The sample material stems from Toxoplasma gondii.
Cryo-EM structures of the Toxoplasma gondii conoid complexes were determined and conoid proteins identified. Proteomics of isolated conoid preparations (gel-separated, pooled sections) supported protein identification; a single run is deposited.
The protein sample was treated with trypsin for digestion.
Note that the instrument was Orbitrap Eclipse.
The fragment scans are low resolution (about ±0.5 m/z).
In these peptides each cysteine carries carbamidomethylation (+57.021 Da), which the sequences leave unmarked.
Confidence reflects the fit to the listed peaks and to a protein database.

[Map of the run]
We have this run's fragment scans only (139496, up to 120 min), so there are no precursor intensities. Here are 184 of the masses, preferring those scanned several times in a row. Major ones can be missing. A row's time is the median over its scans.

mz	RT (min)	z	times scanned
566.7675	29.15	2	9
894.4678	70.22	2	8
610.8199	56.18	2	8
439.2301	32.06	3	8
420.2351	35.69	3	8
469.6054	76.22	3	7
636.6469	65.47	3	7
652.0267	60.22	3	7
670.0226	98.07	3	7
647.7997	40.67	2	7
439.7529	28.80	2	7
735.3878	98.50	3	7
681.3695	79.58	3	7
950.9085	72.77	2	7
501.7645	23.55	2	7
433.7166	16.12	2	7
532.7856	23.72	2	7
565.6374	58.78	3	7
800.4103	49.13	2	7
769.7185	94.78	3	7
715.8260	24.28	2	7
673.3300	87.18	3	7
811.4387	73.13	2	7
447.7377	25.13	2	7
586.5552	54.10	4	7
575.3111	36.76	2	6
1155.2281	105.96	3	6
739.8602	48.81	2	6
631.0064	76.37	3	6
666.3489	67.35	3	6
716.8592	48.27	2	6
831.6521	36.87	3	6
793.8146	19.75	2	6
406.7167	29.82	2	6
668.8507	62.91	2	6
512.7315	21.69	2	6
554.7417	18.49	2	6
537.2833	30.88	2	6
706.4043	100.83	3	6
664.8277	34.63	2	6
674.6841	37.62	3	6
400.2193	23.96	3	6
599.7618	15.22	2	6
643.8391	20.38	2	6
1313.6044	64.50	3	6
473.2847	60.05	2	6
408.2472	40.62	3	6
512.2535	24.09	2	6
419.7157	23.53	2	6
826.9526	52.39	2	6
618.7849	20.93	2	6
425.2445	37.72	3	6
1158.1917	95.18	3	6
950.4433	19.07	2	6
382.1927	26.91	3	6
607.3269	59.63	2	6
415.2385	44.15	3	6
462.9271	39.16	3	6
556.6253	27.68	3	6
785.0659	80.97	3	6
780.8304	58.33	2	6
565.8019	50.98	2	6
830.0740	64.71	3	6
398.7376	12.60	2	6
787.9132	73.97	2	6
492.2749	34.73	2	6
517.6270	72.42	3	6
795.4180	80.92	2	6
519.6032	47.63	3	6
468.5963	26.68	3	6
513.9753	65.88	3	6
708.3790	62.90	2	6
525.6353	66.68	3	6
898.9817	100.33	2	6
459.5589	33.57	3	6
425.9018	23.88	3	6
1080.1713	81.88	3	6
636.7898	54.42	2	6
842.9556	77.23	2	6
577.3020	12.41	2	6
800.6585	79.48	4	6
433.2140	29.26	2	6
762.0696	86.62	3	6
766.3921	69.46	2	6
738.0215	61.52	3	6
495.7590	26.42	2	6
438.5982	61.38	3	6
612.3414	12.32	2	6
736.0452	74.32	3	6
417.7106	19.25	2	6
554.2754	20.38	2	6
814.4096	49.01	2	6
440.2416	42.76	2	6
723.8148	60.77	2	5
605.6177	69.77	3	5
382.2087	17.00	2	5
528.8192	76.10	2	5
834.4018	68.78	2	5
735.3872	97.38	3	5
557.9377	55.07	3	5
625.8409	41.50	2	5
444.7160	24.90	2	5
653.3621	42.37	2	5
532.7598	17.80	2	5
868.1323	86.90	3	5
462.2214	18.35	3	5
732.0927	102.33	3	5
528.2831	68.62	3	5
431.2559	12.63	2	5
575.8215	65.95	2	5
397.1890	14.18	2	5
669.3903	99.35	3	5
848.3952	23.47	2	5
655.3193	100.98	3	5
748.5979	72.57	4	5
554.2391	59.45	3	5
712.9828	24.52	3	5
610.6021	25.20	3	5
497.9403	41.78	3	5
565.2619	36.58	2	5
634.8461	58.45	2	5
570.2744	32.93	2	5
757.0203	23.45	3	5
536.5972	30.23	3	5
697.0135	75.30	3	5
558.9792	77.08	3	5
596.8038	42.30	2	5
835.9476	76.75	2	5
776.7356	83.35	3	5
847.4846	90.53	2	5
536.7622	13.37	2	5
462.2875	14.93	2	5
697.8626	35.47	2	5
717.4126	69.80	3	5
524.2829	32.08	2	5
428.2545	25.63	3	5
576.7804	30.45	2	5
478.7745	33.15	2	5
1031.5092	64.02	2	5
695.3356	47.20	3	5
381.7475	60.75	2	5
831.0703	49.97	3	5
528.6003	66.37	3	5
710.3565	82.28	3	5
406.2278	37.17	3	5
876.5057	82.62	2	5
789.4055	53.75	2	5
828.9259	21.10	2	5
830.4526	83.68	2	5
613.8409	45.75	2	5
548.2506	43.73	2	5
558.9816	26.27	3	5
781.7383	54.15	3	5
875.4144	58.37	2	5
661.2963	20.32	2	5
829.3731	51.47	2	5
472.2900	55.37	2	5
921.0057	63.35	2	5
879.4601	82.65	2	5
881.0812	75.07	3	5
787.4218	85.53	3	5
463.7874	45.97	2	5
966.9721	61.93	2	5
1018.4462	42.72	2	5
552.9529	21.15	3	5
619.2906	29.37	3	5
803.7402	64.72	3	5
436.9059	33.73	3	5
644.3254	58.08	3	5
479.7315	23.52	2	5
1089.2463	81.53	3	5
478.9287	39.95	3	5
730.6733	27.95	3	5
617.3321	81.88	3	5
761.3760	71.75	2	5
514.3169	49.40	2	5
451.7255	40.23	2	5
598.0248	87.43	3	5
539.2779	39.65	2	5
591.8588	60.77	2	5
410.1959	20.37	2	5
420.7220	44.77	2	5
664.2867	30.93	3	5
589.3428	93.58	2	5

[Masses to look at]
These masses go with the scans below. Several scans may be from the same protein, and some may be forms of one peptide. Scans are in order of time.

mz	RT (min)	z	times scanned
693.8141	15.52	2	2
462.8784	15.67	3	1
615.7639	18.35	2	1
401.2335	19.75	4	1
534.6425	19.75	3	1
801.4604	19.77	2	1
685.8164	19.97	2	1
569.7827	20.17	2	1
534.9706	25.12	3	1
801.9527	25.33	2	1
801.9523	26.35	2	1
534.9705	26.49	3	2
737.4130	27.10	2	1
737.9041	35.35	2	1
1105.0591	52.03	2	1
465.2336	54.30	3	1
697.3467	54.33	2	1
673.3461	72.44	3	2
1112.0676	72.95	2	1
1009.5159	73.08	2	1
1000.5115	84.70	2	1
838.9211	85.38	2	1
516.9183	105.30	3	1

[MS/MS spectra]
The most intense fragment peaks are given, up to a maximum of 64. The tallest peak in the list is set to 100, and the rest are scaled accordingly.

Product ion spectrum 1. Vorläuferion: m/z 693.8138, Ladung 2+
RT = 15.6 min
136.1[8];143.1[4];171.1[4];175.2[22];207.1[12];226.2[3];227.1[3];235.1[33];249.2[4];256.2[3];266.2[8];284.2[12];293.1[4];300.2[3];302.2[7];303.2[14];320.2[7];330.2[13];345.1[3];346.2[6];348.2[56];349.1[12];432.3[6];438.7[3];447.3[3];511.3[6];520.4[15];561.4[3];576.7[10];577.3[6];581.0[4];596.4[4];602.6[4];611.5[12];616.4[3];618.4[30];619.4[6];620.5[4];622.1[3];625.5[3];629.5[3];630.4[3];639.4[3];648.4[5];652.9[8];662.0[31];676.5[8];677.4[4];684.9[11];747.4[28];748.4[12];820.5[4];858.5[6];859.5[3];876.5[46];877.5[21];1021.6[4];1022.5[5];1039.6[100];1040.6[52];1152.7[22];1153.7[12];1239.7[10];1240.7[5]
Peak assignments: 175.2 (y1 +R), 303.2 (y2 +K), 432.3 (y3 +E), 561.4 (y4 +E), 618.4 (y5 +G), 747.4 (y6 +E), 876.5 (y7 +E), 438.7 (y7++), 1039.6 (y8 +Y), 520.4 (y8++), 1152.7 (y9 +I), 576.7 (y9++), 1239.7 (y10 +S), 235.1 (b2 +M[Oxidation]S), 348.2 (b3 +I), 511.3 (b4 +Y), 858.5 (y7-H2O), 1021.6 (y8-H2O), 1022.5 (y8-NH3), 611.5 (y10-H2O++), 330.2 (b3-H2O), 207.1 (a2), 320.2 (a3), 684.9 (p-H2O++), 136.1 (imm Y), 619.4 (y5 13C), 748.4 (y6 13C), 877.5 (y7 13C), 1040.6 (y8 13C), 1153.7 (y9 13C), 1240.7 (y10 13C)
Ranked matches:
1) M[Oxidation]SIYEEGEEKR: high

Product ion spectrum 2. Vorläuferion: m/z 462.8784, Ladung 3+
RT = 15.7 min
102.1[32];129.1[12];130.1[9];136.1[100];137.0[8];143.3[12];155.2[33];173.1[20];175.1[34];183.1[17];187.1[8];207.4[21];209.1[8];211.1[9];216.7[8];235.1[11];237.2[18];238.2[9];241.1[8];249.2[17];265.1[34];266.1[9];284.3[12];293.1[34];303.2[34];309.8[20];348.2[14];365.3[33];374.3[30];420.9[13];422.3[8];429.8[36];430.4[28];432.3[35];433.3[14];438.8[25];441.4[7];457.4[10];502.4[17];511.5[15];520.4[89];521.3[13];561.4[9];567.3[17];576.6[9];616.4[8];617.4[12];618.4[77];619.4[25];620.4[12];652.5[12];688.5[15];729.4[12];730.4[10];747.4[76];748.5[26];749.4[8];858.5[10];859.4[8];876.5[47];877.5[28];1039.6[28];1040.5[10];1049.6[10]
Same neutral mass as scan 1, at another charge and at about the same time. Recurring here: that scan's y3, y4, y5, y6, y7, y7++, y8 and y8++.
Peak assignments: 175.1 (y1 +R), 303.2 (y2 +K), 432.3 (y3 +E), 216.7 (y3++), 561.4 (y4 +E), 618.4 (y5 +G), 309.8 (y5++), 747.4 (y6 +E), 374.3 (y6++), 876.5 (y7 +E), 438.8 (y7++), 293.1 (y7+++), 1039.6 (y8 +Y), 520.4 (y8++), 235.1 (b2 +M[Oxidation]S), 348.2 (b3 +I), 729.4 (y6-H2O), 136.1 (imm Y), 433.3 (y3 13C), 619.4 (y5 13C), 748.5 (y6 13C), 877.5 (y7 13C), 1040.5 (y8 13C)
Ranked matches:
1) M[Oxidation]SIYEEGEEKR: high

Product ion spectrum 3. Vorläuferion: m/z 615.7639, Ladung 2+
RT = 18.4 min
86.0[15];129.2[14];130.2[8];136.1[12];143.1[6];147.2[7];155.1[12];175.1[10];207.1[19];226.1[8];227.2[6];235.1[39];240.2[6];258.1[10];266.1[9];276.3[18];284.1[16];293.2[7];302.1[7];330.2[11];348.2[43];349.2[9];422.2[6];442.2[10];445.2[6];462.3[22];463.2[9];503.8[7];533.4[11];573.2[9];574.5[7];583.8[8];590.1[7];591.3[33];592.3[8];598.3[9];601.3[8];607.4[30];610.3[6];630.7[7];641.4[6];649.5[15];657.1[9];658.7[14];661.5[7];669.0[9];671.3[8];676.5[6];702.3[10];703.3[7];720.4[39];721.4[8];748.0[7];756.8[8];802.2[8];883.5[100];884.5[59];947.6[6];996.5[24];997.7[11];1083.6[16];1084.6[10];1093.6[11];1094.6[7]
Against scan 1, the neutral mass is about 156.10 Da lighter. Recurring here: scan 1's b2 and b3. Moved by the same mass: scan 1's y2 to 147.2 (y1 here), y3 to 276.3 (y2 here), y5 to 462.3 (y4 here), y6 to 591.3 (y5 here), y7 to 720.4 (y6 here).
Peak assignments: 147.2 (y1 +K), 276.3 (y2 +E), 462.3 (y4 +GE), 591.3 (y5 +E), 720.4 (y6 +E), 883.5 (y7 +Y), 442.2 (y7++), 996.5 (y8 +I), 1083.6 (y9 +S), 235.1 (b2 +M[Oxidation]S), 348.2 (b3 +I), 129.2 (y1-H2O), 258.1 (y2-H2O), 445.2 (y4-NH3), 330.2 (b3-H2O), 207.1 (a2), 136.1 (imm Y), 463.2 (y4 13C), 592.3 (y5 13C), 721.4 (y6 13C), 884.5 (y7 13C), 997.7 (y8 13C), 1084.6 (y9 13C)
Ranked matches:
1) M[Oxidation]SIYEEGEEK: high

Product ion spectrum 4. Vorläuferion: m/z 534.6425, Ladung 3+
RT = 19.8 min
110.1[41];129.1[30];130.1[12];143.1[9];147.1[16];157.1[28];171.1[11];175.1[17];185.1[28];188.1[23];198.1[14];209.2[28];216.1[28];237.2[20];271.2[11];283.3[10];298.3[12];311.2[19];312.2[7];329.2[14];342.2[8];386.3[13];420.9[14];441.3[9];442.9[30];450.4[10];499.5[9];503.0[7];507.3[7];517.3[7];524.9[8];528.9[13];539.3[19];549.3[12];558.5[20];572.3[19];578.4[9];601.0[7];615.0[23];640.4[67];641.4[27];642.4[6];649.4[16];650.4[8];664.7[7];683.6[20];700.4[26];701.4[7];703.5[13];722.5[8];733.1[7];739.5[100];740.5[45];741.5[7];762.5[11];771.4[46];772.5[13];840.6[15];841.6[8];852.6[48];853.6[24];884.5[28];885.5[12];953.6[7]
Peak assignments: 147.1 (y1 +K), 703.5 (y6), 840.6 (y7 +H), 420.9 (y7++), 953.6 (y8 +I), 683.6 (y13++), 733.1 (y14++ +V), 237.2 (b2 +HV), 507.3 (b5 +NGV), 578.4 (b6 +A), 649.4 (b7 +A), 762.5 (b8 +I), 450.4 (b9++ +H), 558.5 (b11++ +SE), 615.0 (b12++ +L), 664.7 (b13++ +V), 129.1 (y1-H2O), 441.3 (b9-H2O++), 549.3 (b11-H2O++), 209.2 (a2), 528.9 (p-H2O+++), 110.1 (imm H), 650.4 (b7 13C), 841.6 (y7 13C)
Ranked matches:
1) HVNGVAAIHSELVKK: high

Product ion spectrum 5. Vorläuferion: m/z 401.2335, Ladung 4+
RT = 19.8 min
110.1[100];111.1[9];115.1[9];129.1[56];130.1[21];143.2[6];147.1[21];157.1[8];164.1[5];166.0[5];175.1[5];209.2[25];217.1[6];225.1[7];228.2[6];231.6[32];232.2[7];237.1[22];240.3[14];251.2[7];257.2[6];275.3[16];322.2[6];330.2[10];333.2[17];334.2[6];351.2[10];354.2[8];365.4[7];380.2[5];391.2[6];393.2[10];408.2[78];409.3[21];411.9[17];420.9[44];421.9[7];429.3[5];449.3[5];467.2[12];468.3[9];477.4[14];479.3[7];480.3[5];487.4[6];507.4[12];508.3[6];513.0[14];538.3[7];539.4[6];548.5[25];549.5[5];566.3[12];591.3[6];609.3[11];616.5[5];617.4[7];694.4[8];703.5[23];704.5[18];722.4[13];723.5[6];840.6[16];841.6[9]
The same neutral mass as scan 4, at another charge and at about the same time. Recurring here: scan 4's b2, b5, y1, y6, y7 and y7++.
Peak assignments: 147.1 (y1 +K), 275.3 (y2 +K), 487.4 (y4 +LV), 616.5 (y5 +E), 703.5 (y6 +S), 840.6 (y7 +H), 420.9 (y7++), 477.4 (y8++ +I), 513.0 (y9++ +A), 548.5 (y10++ +A), 237.1 (b2 +HV), 351.2 (b3 +N), 408.2 (b4 +G), 507.4 (b5 +V), 129.1 (y1-H2O), 257.2 (y2-H2O), 333.2 (b3-H2O), 391.2 (b4-NH3), 209.2 (a2), 479.3 (a5), 110.1 (imm H), 409.3 (b4 13C), 841.6 (y7 13C)
Ranked matches:
1) HVNGVAAIHSELVKK: high

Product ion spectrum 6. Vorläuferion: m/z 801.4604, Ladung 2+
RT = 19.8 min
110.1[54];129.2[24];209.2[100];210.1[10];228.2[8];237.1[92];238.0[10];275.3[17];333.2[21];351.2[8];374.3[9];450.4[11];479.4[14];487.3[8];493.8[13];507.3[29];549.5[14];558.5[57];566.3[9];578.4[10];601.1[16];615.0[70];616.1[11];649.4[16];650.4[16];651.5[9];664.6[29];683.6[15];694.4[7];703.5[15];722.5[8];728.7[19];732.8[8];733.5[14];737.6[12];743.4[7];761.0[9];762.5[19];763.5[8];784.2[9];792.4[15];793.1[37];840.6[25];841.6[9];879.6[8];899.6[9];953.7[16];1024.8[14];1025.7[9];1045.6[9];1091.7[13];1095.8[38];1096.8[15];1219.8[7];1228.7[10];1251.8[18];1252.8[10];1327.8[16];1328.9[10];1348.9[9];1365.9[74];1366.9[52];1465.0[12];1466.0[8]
The same neutral mass as scan 4, in a different charge state and at about the same time. Shared peaks include scan 4's b11++, b12++, b13++, y6, y7, y8, y13++ and y14++.
Peak assignments: 275.3 (y2 +KK), 374.3 (y3 +V), 487.3 (y4 +L), 703.5 (y6 +SE), 840.6 (y7 +H), 953.7 (y8 +I), 1024.8 (y9 +A), 1095.8 (y10 +A), 1251.8 (y12 +GV), 1365.9 (y13 +N), 683.6 (y13++), 1465.0 (y14 +V), 732.8 (y14++), 237.1 (b2 +HV), 351.2 (b3 +N), 507.3 (b5 +GV), 578.4 (b6 +A), 649.4 (b7 +A), 762.5 (b8 +I), 899.6 (b9 +H), 450.4 (b9++), 493.8 (b10++ +S), 558.5 (b11++ +E), 1228.7 (b12 +L), 615.0 (b12++), 1327.8 (b13 +V), 664.6 (b13++), 129.2 (y1-H2O), 1348.9 (y13-NH3), 333.2 (b3-H2O), 209.2 (a2), 479.4 (a5), 792.4 (p-H2O++), 763.5 (b8 13C), 841.6 (y7 13C), 1025.7 (y9 13C), 1096.8 (y10 13C), 1252.8 (y12 13C), 1328.9 (b13 13C), 1366.9 (y13 13C), 1466.0 (y14 13C)
Ranked matches:
1) HVNGVAAIHSELVKK: high

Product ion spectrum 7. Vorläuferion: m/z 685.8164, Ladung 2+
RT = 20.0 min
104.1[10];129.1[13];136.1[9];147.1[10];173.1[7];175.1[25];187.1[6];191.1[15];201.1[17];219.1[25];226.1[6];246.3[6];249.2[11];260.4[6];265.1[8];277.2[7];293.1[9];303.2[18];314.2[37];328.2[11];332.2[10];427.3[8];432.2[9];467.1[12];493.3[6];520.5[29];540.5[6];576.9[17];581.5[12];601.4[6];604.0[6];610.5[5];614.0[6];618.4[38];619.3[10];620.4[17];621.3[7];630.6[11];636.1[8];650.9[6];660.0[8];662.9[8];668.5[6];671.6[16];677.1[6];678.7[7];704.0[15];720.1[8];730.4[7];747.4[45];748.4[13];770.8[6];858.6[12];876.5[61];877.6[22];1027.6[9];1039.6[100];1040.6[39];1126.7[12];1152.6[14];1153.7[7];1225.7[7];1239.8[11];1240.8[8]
Against scan 1, the neutral mass is about 15.99 Da lighter. The peaks in common include scan 1's y5, y6, y7, y8, y8++, y9, y9++ and y10. Shifted by that mass: scan 1's b2 to 219.1, b3 to 332.2.
Peak assignments: 175.1 (y1 +R), 303.2 (y2 +K), 432.2 (y3 +E), 618.4 (y5 +GE), 747.4 (y6 +E), 876.5 (y7 +E), 1039.6 (y8 +Y), 520.5 (y8++), 1152.6 (y9 +I), 576.9 (y9++), 1239.8 (y10 +S), 620.4 (y10++), 219.1 (b2 +MS), 332.2 (b3 +I), 601.4 (y5-NH3), 730.4 (y6-NH3), 201.1 (b2-H2O), 314.2 (b3-H2O), 191.1 (a2), 136.1 (imm Y), 619.3 (y5 13C), 748.4 (y6 13C), 877.6 (y7 13C), 1040.6 (y8 13C), 1153.7 (y9 13C), 1240.8 (y10 13C)
Ranked matches:
1) MSIYEEGEEKR: high

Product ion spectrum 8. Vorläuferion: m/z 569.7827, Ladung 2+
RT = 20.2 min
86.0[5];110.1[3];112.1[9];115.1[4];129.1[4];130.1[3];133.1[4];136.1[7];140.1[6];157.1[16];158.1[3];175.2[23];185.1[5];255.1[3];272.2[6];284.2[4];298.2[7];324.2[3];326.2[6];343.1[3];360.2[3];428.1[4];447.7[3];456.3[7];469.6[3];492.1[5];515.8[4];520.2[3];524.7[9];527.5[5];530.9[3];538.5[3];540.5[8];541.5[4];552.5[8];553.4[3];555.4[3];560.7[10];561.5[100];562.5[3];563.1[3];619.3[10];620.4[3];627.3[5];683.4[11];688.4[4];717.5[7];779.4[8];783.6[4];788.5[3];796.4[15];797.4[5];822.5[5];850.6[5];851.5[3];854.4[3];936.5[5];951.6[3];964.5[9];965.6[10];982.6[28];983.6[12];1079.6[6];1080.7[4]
Peak assignments: 175.2 (y1 +R), 360.2 (y3 +AN), 520.2 (y4 +C), 683.4 (y5 +Y), 796.4 (y6 +I), 982.6 (y7 +W), 456.3 (b3 +RWI), 619.3 (b4 +Y), 964.5 (b7 +CAN), 157.1 (y1-H2O), 272.2 (y2-NH3), 965.6 (y7-NH3), 326.2 (b2-NH3), 822.5 (a6), 936.5 (a7), 560.7 (p-H2O++), 136.1 (imm Y), 620.4 (b4 13C), 797.4 (y6 13C), 983.6 (y7 13C)
Ranked matches:
1) RWIYCANR: high

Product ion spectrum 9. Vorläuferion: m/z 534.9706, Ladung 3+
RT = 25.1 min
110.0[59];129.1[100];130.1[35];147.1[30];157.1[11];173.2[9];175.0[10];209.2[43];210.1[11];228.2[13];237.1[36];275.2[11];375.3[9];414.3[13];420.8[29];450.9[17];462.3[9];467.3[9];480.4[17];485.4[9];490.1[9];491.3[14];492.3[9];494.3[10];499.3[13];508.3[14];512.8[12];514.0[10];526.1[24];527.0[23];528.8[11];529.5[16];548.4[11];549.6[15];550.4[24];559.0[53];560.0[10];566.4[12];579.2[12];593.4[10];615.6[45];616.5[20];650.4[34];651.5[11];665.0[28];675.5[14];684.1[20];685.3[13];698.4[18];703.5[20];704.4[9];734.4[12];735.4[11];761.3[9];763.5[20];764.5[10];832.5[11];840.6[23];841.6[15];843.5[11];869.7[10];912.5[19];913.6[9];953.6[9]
Relative to scan 6, the neutral mass is about 0.98 Da heavier. The peaks in common include scan 6's b2, b9++, b10++, b13++, y2, y6, y7 and y8.
Peak assignments: 147.1 (y1 +K), 275.2 (y2 +K), 703.5 (y6), 840.6 (y7 +H), 420.8 (y7++), 953.6 (y8 +I), 512.8 (y9++ +A), 548.4 (y10++ +A), 684.1 (y13++ +N[Deamidated]GV), 237.1 (b2 +HV), 508.3 (b5 +N[Deamidated]GV), 579.2 (b6 +A), 650.4 (b7 +A), 763.5 (b8 +I), 450.9 (b9++ +H), 494.3 (b10++ +S), 559.0 (b11++ +E), 615.6 (b12++ +L), 665.0 (b13++ +V), 129.1 (y1-H2O), 491.3 (b5-NH3), 209.2 (a2), 110.0 (imm H), 651.5 (b7 13C), 704.4 (y6 13C), 764.5 (b8 13C), 841.6 (y7 13C)
Ranked matches:
1) HVN[Deamidated]GVAAIHSELVKK: fairly high

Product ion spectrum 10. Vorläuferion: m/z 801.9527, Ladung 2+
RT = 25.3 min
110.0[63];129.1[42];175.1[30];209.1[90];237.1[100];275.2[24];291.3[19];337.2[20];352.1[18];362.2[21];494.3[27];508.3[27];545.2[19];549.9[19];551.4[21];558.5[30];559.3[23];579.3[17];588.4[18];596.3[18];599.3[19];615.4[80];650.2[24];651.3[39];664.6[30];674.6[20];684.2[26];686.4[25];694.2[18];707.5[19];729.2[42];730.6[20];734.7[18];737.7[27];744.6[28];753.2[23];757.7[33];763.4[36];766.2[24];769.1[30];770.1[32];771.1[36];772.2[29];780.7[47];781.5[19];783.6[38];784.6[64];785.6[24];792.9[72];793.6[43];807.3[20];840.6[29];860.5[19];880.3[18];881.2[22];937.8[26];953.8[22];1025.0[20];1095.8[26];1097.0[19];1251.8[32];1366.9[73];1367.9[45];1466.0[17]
The same neutral mass as scan 9, at another charge and at about the same time. The peaks in common include scan 9's b7, b8, b10++, b12++, y2, y7, y8 and y13++.
Peak assignments: 275.2 (y2 +KK), 840.6 (y7), 953.8 (y8 +I), 1095.8 (y10 +AA), 1251.8 (y12 +GV), 1366.9 (y13 +N[Deamidated]), 684.2 (y13++), 1466.0 (y14 +V), 237.1 (b2 +HV), 352.1 (b3 +N[Deamidated]), 508.3 (b5 +GV), 579.3 (b6 +A), 650.2 (b7 +A), 763.4 (b8 +I), 494.3 (b10++ +HS), 615.4 (b12++ +EL), 729.2 (b14++ +VK), 129.1 (y1-H2O), 686.4 (y6-NH3), 209.1 (a2), 551.4 (a6), 792.9 (p-H2O++), 1367.9 (y13 13C)
Ranked matches:
1) HVN[Deamidated]GVAAIHSELVKK: high

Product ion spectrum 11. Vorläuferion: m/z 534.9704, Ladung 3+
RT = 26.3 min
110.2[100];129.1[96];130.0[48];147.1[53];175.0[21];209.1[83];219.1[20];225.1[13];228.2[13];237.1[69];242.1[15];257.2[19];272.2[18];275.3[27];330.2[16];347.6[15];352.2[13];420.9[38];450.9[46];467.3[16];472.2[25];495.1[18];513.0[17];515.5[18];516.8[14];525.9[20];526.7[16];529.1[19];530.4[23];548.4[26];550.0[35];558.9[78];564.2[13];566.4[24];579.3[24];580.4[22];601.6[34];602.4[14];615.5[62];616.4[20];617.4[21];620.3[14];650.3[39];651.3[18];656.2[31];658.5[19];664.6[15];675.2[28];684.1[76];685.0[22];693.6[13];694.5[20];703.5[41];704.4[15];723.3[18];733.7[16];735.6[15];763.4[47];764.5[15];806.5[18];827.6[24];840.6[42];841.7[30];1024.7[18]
Same precursor as scan 9. Recurring here: scan 9's y1, y2, y6, y7, y7++, y9++, y10++ and y13++.
Peak assignments: 147.1 (y1 +K), 275.3 (y2 +K), 616.4 (y5 +ELV), 703.5 (y6 +S), 840.6 (y7 +H), 420.9 (y7++), 1024.7 (y9 +AI), 513.0 (y9++), 548.4 (y10++ +A), 684.1 (y13++ +N[Deamidated]GV), 733.7 (y14++ +V), 237.1 (b2 +HV), 352.2 (b3 +N[Deamidated]), 579.3 (b6 +GVA), 650.3 (b7 +A), 763.4 (b8 +I), 450.9 (b9++ +H), 330.2 (b10+++ +S), 558.9 (b11++ +E), 615.5 (b12++ +L), 129.1 (y1-H2O), 257.2 (y2-H2O), 550.0 (b11-H2O++), 209.1 (a2), 529.1 (p-H2O+++), 110.2 (imm H), 651.3 (b7 13C), 704.4 (y6 13C), 764.5 (b8 13C), 841.7 (y7 13C)
Ranked matches:
1) HVN[Deamidated]GVAAIHSELVKK: fairly high

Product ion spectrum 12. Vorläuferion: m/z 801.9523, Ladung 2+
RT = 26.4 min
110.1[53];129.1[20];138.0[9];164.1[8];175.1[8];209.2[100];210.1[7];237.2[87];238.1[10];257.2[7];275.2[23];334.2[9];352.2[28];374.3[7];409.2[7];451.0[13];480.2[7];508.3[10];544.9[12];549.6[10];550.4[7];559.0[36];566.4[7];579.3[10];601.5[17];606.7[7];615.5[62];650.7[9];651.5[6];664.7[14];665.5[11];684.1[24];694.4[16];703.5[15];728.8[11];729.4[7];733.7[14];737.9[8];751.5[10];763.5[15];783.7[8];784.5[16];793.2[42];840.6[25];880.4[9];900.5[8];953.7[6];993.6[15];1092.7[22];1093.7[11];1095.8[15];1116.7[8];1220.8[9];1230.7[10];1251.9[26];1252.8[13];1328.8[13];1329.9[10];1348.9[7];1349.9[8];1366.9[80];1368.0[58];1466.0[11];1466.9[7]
Same neutral mass as scan 9, in a different charge state. Shared peaks include scan 9's b9++, b11++, b12++, y2, y6, y7, y8 and y13++.
Peak assignments: 275.2 (y2 +KK), 374.3 (y3 +V), 703.5 (y6 +SEL), 840.6 (y7 +H), 953.7 (y8 +I), 1095.8 (y10 +AA), 1251.9 (y12 +GV), 1366.9 (y13 +N[Deamidated]), 684.1 (y13++), 1466.0 (y14 +V), 733.7 (y14++), 237.2 (b2 +HV), 352.2 (b3 +N[Deamidated]), 409.2 (b4 +G), 508.3 (b5 +V), 579.3 (b6 +A), 763.5 (b8 +AI), 900.5 (b9 +H), 451.0 (b9++), 1116.7 (b11 +SE), 559.0 (b11++), 615.5 (b12++ +L), 1328.8 (b13 +V), 129.1 (y1-H2O), 257.2 (y2-H2O), 1348.9 (y13-H2O), 1349.9 (y13-NH3), 334.2 (b3-H2O), 209.2 (a2), 480.2 (a5), 793.2 (p-H2O++), 1252.8 (y12 13C), 1329.9 (b13 13C), 1368.0 (y13 13C), 1466.9 (y14 13C)
Ranked matches:
1) HVN[Deamidated]GVAAIHSELVKK: high

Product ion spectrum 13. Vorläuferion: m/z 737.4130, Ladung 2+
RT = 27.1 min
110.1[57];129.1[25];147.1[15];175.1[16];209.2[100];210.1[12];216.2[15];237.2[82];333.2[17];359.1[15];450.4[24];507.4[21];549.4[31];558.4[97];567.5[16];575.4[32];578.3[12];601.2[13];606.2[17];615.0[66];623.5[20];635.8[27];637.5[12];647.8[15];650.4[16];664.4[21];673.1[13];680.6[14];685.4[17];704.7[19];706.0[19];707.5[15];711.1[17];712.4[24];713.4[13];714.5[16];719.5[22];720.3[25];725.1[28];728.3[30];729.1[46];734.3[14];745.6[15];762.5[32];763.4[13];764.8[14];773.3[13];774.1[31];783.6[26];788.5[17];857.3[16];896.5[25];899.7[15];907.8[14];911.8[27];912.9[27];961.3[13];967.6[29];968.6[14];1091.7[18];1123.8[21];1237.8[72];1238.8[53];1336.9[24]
Relative to scan 5, this peptide measures about 128.09 Da lighter. Recurring here: scan 5's b2, b5 and y1. Moved by the same mass: scan 5's y6 to 575.4 (y5 here), y7 to 712.4 (y6 here).
Peak assignments: 147.1 (y1 +K), 575.4 (y5), 712.4 (y6 +H), 896.5 (y8 +AI), 967.6 (y9 +A), 1123.8 (y11 +GV), 1237.8 (y12 +N), 1336.9 (y13 +V), 237.2 (b2 +HV), 507.4 (b5 +NGV), 578.3 (b6 +A), 762.5 (b8 +AI), 450.4 (b9++ +H), 615.0 (b12++ +SEL), 664.4 (b13++ +V), 129.1 (y1-H2O), 333.2 (b3-H2O), 209.2 (a2), 558.4 (b11++ or y5-NH3), 728.3 (p-H2O++), 713.4 (y6 13C), 763.4 (b8 13C), 1238.8 (y12 13C)
Ranked matches:
1) HVNGVAAIHSELVK: high

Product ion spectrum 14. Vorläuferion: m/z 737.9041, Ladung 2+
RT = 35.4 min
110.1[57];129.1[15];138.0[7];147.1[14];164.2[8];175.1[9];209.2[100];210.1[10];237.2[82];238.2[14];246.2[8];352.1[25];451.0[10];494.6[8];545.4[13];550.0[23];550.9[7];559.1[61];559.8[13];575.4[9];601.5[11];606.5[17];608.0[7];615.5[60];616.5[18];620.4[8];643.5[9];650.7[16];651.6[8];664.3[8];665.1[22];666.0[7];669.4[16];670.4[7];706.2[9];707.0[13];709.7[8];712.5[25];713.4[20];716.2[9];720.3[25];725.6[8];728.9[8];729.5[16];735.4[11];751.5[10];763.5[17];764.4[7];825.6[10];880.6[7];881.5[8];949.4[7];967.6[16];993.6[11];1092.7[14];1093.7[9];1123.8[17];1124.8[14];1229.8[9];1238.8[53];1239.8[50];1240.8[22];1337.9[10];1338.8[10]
Against scan 13, the neutral mass is about 0.98 Da heavier. The peaks in common include that scan's b2, y1, y5, y6, y9 and y11.
Peak assignments: 147.1 (y1 +K), 246.2 (y2 +V), 575.4 (y5 +SEL), 712.5 (y6 +H), 825.6 (y7 +I), 967.6 (y9 +AA), 1123.8 (y11 +GV), 1238.8 (y12 +N[Deamidated]), 1337.9 (y13 +V), 669.4 (y13++), 237.2 (b2 +HV), 352.1 (b3 +N[Deamidated]), 763.5 (b8), 451.0 (b9++ +H), 494.6 (b10++ +S), 559.1 (b11++ +E), 1229.8 (b12 +L), 615.5 (b12++), 665.1 (b13++ +V), 129.1 (y1-H2O), 209.2 (a2), 728.9 (p-H2O++), 764.4 (b8 13C), 1124.8 (y11 13C), 1239.8 (y12 13C), 1338.8 (y13 13C)
Ranked matches:
1) HVN[Deamidated]GVAAIHSELVK: high

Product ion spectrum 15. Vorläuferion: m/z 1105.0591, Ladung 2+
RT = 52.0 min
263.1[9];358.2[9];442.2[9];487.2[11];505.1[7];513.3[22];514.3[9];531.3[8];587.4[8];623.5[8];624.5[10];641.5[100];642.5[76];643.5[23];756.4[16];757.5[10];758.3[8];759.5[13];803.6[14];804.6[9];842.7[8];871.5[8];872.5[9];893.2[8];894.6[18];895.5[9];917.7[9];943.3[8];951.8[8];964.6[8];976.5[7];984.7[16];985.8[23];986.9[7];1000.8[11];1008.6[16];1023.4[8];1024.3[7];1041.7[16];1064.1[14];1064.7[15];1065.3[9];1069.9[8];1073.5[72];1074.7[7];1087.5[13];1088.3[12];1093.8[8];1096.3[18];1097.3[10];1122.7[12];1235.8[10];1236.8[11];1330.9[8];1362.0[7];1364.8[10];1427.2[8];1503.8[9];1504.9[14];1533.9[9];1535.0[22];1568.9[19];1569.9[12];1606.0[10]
Peak assignments: 641.5 (y5), 756.4 (y6 +D), 871.5 (y7 +D), 984.7 (y8 +I), 1235.8 (y10 +NH), 1533.9 (y13 +GLQ), 358.2 (b3 +ELD), 505.1 (b4 +M[Oxidation]), 1087.5 (b10), 623.5 (y5-H2O), 487.2 (b4-H2O), 757.5 (y6 13C)
Ranked matches:
1) ELDM[Oxidation]VAGLQNHIDDPQLRK isolated at M+1: fairly high
2) ELDM[Oxidation]VAGLQN[Deamidated]HIDDPQLRK: very low
The 1 Da shift has two readings: isotope or deamidation.

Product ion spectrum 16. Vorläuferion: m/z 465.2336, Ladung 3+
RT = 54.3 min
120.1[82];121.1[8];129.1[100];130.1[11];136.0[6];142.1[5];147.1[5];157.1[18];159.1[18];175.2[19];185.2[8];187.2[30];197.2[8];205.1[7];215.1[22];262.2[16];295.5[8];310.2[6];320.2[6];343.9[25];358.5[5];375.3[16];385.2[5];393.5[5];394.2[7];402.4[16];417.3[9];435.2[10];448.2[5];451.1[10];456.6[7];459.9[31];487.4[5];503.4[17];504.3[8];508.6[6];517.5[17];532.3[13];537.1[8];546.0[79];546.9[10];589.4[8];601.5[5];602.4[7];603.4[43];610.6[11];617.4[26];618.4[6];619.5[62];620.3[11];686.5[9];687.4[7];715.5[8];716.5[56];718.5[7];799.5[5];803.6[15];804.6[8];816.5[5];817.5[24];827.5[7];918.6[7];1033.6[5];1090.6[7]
Peak assignments: 175.2 (y1 +R), 262.2 (y2 +S), 375.3 (y3 +I), 503.4 (y4 +K), 617.4 (y5 +N), 803.6 (y6 +W), 402.4 (y6++), 918.6 (y7 +D), 459.9 (y7++), 1033.6 (y8 +D), 517.5 (y8++), 1090.6 (y9 +G), 546.0 (y9++), 619.5 (y10++ +F), 157.1 (b2 +GV), 129.1 (a2), 610.6 (b11++ or y10-H2O++), 120.1 (imm F), 159.1 (imm W), 618.4 (y5 13C), 804.6 (y6 13C)
Ranked matches:
1) GVFGDDWNKISR: high

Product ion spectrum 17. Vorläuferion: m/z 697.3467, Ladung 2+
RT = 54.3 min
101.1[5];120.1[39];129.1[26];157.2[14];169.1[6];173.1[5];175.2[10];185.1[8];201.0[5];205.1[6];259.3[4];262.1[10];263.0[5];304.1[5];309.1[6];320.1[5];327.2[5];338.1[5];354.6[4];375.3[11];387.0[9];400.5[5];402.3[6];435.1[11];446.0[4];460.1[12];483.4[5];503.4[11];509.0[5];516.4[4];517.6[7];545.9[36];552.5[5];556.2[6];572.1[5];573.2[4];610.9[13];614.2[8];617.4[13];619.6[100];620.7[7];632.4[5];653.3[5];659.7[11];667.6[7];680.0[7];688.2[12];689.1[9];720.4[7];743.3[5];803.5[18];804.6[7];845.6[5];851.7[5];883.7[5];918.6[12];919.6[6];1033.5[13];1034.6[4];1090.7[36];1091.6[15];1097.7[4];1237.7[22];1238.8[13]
Same neutral mass as scan 16, in a different charge state and at about the same time. Recurring here: scan 16's y6, y6++, y7, y7++, y8, y9, y9++ and y10++.
Peak assignments: 175.2 (y1 +R), 262.1 (y2 +S), 375.3 (y3 +I), 503.4 (y4 +K), 617.4 (y5 +N), 803.5 (y6 +W), 402.3 (y6++), 918.6 (y7 +D), 460.1 (y7++), 1033.5 (y8 +D), 1090.7 (y9 +G), 545.9 (y9++), 1237.7 (y10 +F), 619.6 (y10++), 157.2 (b2 +GV), 304.1 (b3 +F), 129.1 (a2), 688.2 (p-H2O++), 120.1 (imm F), 804.6 (y6 13C), 919.6 (y7 13C), 1034.6 (y8 13C), 1091.6 (y9 13C), 1238.8 (y10 13C)
Ranked matches:
1) GVFGDDWNKISR: high

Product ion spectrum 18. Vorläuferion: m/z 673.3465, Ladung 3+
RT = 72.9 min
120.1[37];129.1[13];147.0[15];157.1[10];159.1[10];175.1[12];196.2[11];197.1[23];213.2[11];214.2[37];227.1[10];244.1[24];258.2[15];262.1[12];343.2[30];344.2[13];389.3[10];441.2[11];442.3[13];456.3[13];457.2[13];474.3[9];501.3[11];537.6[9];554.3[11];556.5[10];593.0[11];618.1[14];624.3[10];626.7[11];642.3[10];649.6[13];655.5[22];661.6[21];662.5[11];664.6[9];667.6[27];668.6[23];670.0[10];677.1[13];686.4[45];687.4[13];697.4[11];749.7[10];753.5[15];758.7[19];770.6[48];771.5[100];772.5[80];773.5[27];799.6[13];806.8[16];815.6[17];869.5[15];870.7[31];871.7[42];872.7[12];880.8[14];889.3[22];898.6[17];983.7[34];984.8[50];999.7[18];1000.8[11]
Peak assignments: 147.0 (y1 +K), 686.4 (y6), 799.6 (y7 +L), 898.6 (y8 +V), 999.7 (y9 +T), 626.7 (y11++ +N[Deamidated]H), 677.1 (y12++ +T), 758.7 (y13++ +Y), 889.3 (y15++ +FN), 871.7 (b15++), 129.1 (y1-H2O), 258.2 (y2-H2O), 214.2 (a2), 389.3 (y3 or b3), 815.6 (y14++ or b14++), 120.1 (imm F), 687.4 (y6 13C), 1000.8 (y9 13C)
Ranked matches:
1) QIFNYTN[Deamidated]HTVLPEALEK: medium
2) Q[Deamidated]IFNYTNHTVLPEALEK: very low
These differ only in where the modification sits.

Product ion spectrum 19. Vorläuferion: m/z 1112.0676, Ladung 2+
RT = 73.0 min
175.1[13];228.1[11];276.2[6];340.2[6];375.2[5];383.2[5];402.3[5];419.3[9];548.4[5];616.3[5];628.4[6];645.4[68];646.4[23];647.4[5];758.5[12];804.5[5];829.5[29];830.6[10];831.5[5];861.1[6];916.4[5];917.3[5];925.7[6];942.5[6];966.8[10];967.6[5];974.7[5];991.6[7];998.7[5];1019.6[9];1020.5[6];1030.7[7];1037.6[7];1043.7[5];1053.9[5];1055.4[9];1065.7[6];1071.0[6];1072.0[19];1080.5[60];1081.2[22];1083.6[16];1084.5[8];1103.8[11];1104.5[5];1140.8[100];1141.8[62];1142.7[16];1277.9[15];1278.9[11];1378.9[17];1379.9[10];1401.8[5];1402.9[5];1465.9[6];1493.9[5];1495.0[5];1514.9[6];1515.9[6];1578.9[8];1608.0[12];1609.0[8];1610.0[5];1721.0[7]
Peak assignments: 175.1 (y1 +R), 419.3 (y3 +LM), 548.4 (y4 +E), 645.4 (y5 +P), 758.5 (y6 +I), 829.5 (y7 +A), 942.5 (y8 +I), 1043.7 (y9 +T), 1140.8 (y10 +P), 1277.9 (y11 +H), 1378.9 (y12 +T), 1493.9 (y13 +D), 1608.0 (y14 +N), 804.5 (y14++), 1721.0 (y15 +L), 861.1 (y15++), 998.7 (y17++ +M[Oxidation]Q), 228.1 (b2 +VQ), 375.2 (b3 +M[Oxidation]), 616.3 (b5 +QL), 1083.6 (b9), 1465.9 (b13), 1578.9 (b14 +I), 402.3 (y3-NH3), 628.4 (y5-NH3), 1065.7 (b9-H2O), 646.4 (y5 13C), 830.6 (y7 13C), 1084.5 (b9 13C), 1141.8 (y10 13C), 1278.9 (y11 13C), 1379.9 (y12 13C), 1495.0 (y13 13C), 1609.0 (y14 13C)
Ranked matches:
1) VQM[Oxidation]QLNDTHPTIAIPELMR: high

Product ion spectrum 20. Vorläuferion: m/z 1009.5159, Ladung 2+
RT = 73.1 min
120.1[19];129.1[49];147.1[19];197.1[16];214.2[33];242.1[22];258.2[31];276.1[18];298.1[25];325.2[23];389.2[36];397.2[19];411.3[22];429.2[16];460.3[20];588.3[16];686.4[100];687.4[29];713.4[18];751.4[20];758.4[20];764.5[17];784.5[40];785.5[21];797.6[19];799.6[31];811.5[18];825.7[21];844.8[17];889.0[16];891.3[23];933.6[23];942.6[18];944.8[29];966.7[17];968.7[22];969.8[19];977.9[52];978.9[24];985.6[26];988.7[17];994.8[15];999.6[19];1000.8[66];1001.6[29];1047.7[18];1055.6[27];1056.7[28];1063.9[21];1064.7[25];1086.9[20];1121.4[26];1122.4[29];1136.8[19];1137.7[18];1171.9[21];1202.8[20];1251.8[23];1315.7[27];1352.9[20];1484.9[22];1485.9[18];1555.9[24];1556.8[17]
Peak assignments: 147.1 (y1 +K), 276.1 (y2 +E), 460.3 (y4 +AL), 686.4 (y6 +PE), 799.6 (y7 +L), 999.6 (y9 +TV), 1136.8 (y10 +H), 1251.8 (y11 +N[Deamidated]), 1352.9 (y12 +T), 758.4 (y13++ +Y), 889.0 (y15++ +FN), 242.1 (b2 +QI), 129.1 (y1-H2O), 258.2 (y2-H2O), 1315.7 (b11-NH3), 214.2 (a2), 389.2 (y3 or b3), 1000.8 (p-H2O++), 120.1 (imm F), 687.4 (y6 13C)
Ranked matches:
1) QIFNYTN[Deamidated]HTVLPEALEK: fairly high

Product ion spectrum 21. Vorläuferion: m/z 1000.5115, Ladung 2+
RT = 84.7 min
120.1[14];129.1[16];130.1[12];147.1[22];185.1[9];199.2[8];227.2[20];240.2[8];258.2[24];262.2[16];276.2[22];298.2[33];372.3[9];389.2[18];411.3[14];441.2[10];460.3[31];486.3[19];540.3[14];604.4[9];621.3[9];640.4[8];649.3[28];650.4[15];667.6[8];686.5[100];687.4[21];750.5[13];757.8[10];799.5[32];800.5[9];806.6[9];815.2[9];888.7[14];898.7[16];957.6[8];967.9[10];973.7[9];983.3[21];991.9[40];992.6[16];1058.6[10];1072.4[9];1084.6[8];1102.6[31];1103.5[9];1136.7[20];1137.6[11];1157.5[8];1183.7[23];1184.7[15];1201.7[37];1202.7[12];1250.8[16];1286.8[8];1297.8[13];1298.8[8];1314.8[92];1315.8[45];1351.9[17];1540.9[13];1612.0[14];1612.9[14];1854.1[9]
Against scan 20, this peptide measures about 18.01 Da lighter. The peaks in common include that scan's y1, y2, y4, y6, y7, y10 and y15++.
Peak assignments: 147.1 (y1 +K), 276.2 (y2 +E), 389.2 (y3 +L), 460.3 (y4 +A), 686.5 (y6 +PE), 799.5 (y7 +L), 898.7 (y8 +V), 1136.7 (y10 +HT), 1250.8 (y11 +N), 1351.9 (y12 +T), 815.2 (y14++ +NY), 888.7 (y15++ +F), 372.3 (b3 +[Gln->pyro-Glu]-QIF), 486.3 (b4 +N), 649.3 (b5 +Y), 750.5 (b6 +T), 1102.6 (b9 +NHT), 1201.7 (b10 +V), 1314.8 (b11 +L), 1540.9 (b13 +PE), 1854.1 (b16 +ALE), 129.1 (y1-H2O), 258.2 (y2-H2O), 667.6 (y12-H2O++), 1084.6 (b9-H2O), 1183.7 (b10-H2O), 1297.8 (b11-NH3), 621.3 (a5), 991.9 (p-H2O++), 120.1 (imm F), 650.4 (b5 13C), 687.4 (y6 13C), 800.5 (y7 13C), 1103.5 (b9 13C), 1137.6 (y10 13C), 1184.7 (b10-H2O 13C), 1202.7 (b10 13C), 1298.8 (b11-NH3 13C), 1315.8 (b11 13C)
Ranked matches:
1) [Gln->pyro-Glu]-QIFNYTNHTVLPEALEK: high

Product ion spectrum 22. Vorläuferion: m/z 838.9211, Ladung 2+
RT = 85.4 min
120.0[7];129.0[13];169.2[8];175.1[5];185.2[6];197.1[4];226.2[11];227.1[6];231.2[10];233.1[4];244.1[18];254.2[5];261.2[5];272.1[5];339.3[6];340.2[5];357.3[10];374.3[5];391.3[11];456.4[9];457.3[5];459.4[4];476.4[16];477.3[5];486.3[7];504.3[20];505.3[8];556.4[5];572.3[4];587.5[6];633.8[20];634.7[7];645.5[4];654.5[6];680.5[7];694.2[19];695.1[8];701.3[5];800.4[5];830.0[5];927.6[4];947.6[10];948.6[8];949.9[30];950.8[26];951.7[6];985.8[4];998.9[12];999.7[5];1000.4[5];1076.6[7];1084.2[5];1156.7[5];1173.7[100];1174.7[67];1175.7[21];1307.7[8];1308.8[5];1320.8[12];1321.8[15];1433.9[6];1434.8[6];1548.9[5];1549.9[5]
Peak assignments: 175.1 (y1 +R), 572.3 (y4 +FYS), 701.3 (y5 +E), 800.4 (y6 +V), 947.6 (y7 +F), 1076.6 (y8 +E), 1173.7 (y9 +P), 587.5 (y9++), 1320.8 (y10 +F), 1433.9 (y11 +L), 1548.9 (y12 +D), 244.1 (b2 +KD), 357.3 (b3 +L), 504.3 (b4 +F), 1156.7 (y9-NH3), 226.2 (b2-H2O), 339.3 (b3-H2O), 486.3 (b4-H2O), 476.4 (a4), 830.0 (p-H2O++), 120.0 (imm F), 505.3 (b4 13C), 1174.7 (y9 13C), 1434.8 (y11 13C), 1549.9 (y12 13C)
Ranked matches:
1) KDLFPEFVEFYSR: high

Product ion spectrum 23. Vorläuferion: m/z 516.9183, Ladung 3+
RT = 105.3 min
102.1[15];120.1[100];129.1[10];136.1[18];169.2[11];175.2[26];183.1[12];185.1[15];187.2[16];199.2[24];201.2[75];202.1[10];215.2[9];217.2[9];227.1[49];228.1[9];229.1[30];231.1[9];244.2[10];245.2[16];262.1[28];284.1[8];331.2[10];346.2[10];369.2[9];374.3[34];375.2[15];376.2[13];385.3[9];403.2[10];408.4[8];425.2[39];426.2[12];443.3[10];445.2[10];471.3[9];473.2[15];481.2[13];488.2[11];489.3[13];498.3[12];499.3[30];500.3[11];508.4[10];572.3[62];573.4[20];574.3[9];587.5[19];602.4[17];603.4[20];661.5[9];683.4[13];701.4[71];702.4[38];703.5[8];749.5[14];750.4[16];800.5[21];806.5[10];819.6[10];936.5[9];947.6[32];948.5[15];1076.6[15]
Compared with scan 22, this peptide measures about 128.09 Da lighter. Recurring here: that scan's y1, y4, y5, y6, y7, y8 and y9++. Moved by the same mass: scan 22's b3 to 229.1 (b2 here).
Peak assignments: 175.2 (y1 +R), 262.1 (y2 +S), 425.2 (y3 +Y), 572.3 (y4 +F), 701.4 (y5 +E), 800.5 (y6 +V), 947.6 (y7 +F), 1076.6 (y8 +E), 587.5 (y9++ +P), 229.1 (b2 +DL), 473.2 (b4 +FP), 602.4 (b5 +E), 749.5 (b6 +F), 489.3 (b8++ +VE), 244.2 (y2-H2O), 245.2 (y2-NH3), 683.4 (y5-H2O), 201.2 (a2), 120.1 (imm F), 136.1 (imm Y), 426.2 (y3 13C), 573.4 (y4 13C), 702.4 (y5 13C), 948.5 (y7 13C)
Ranked matches:
1) DLFPEFVEFYSR: high

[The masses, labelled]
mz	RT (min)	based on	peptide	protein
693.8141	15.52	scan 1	M[Oxidation]SIYEEGEEKR	Alpha-1,4 glucan phosphorylase (S8EYF4)
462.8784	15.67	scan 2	M[Oxidation]SIYEEGEEKR	Alpha-1,4 glucan phosphorylase (S8EYF4)
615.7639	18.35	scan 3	M[Oxidation]SIYEEGEEK	Alpha-1,4 glucan phosphorylase (S8EYF4)
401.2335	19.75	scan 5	HVNGVAAIHSELVKK	Alpha-1,4 glucan phosphorylase (S8EYF4)
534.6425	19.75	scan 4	HVNGVAAIHSELVKK	Alpha-1,4 glucan phosphorylase (S8EYF4)
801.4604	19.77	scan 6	HVNGVAAIHSELVKK	Alpha-1,4 glucan phosphorylase (S8EYF4)
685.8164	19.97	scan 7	MSIYEEGEEKR	Alpha-1,4 glucan phosphorylase (S8EYF4)
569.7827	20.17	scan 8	RWIYCANR	Alpha-1,4 glucan phosphorylase (S8EYF4)
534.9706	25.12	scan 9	HVN[Deamidated]GVAAIHSELVKK	Alpha-1,4 glucan phosphorylase (S8EYF4)
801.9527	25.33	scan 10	HVN[Deamidated]GVAAIHSELVKK	Alpha-1,4 glucan phosphorylase (S8EYF4)
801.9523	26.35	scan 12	HVN[Deamidated]GVAAIHSELVKK	Alpha-1,4 glucan phosphorylase (S8EYF4)
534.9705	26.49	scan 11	HVN[Deamidated]GVAAIHSELVKK	Alpha-1,4 glucan phosphorylase (S8EYF4)
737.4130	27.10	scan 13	HVNGVAAIHSELVK	Alpha-1,4 glucan phosphorylase (S8EYF4)
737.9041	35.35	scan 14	HVN[Deamidated]GVAAIHSELVK	Alpha-1,4 glucan phosphorylase (S8EYF4)
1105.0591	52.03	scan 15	ELDM[Oxidation]VAGLQNHIDDPQLRK isolated at M+1	Alpha-1,4 glucan phosphorylase (S8EYF4)
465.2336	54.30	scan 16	GVFGDDWNKISR	Alpha-1,4 glucan phosphorylase (S8EYF4)
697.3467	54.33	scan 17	GVFGDDWNKISR	Alpha-1,4 glucan phosphorylase (S8EYF4)
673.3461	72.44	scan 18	QIFNYTN[Deamidated]HTVLPEALEK (site uncertain)	Alpha-1,4 glucan phosphorylase (S8EYF4)
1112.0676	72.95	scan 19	VQM[Oxidation]QLNDTHPTIAIPELMR	Alpha-1,4 glucan phosphorylase (S8EYF4)
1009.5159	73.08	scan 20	QIFNYTN[Deamidated]HTVLPEALEK	Alpha-1,4 glucan phosphorylase (S8EYF4)
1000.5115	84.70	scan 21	[Gln->pyro-Glu]-QIFNYTNHTVLPEALEK	Alpha-1,4 glucan phosphorylase (S8EYF4)
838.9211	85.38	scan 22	KDLFPEFVEFYSR	Alpha-1,4 glucan phosphorylase (S8EYF4)
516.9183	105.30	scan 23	DLFPEFVEFYSR	Alpha-1,4 glucan phosphorylase (S8EYF4)

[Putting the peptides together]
- Scans 1, 2, 3, 4, 5, 6, 7, 8, 9, 10, 11, 12, 13, 14, 15, 16, 17, 18, 19, 20, 21, 22 and 23: 11 peptides of Alpha-1,4 glucan phosphorylase (TGME49_310670, S8EYF4). These scans cover residues 375-393, 412-428, 458-480, 493-519, 537-544 and 562-580 of its 913 residues.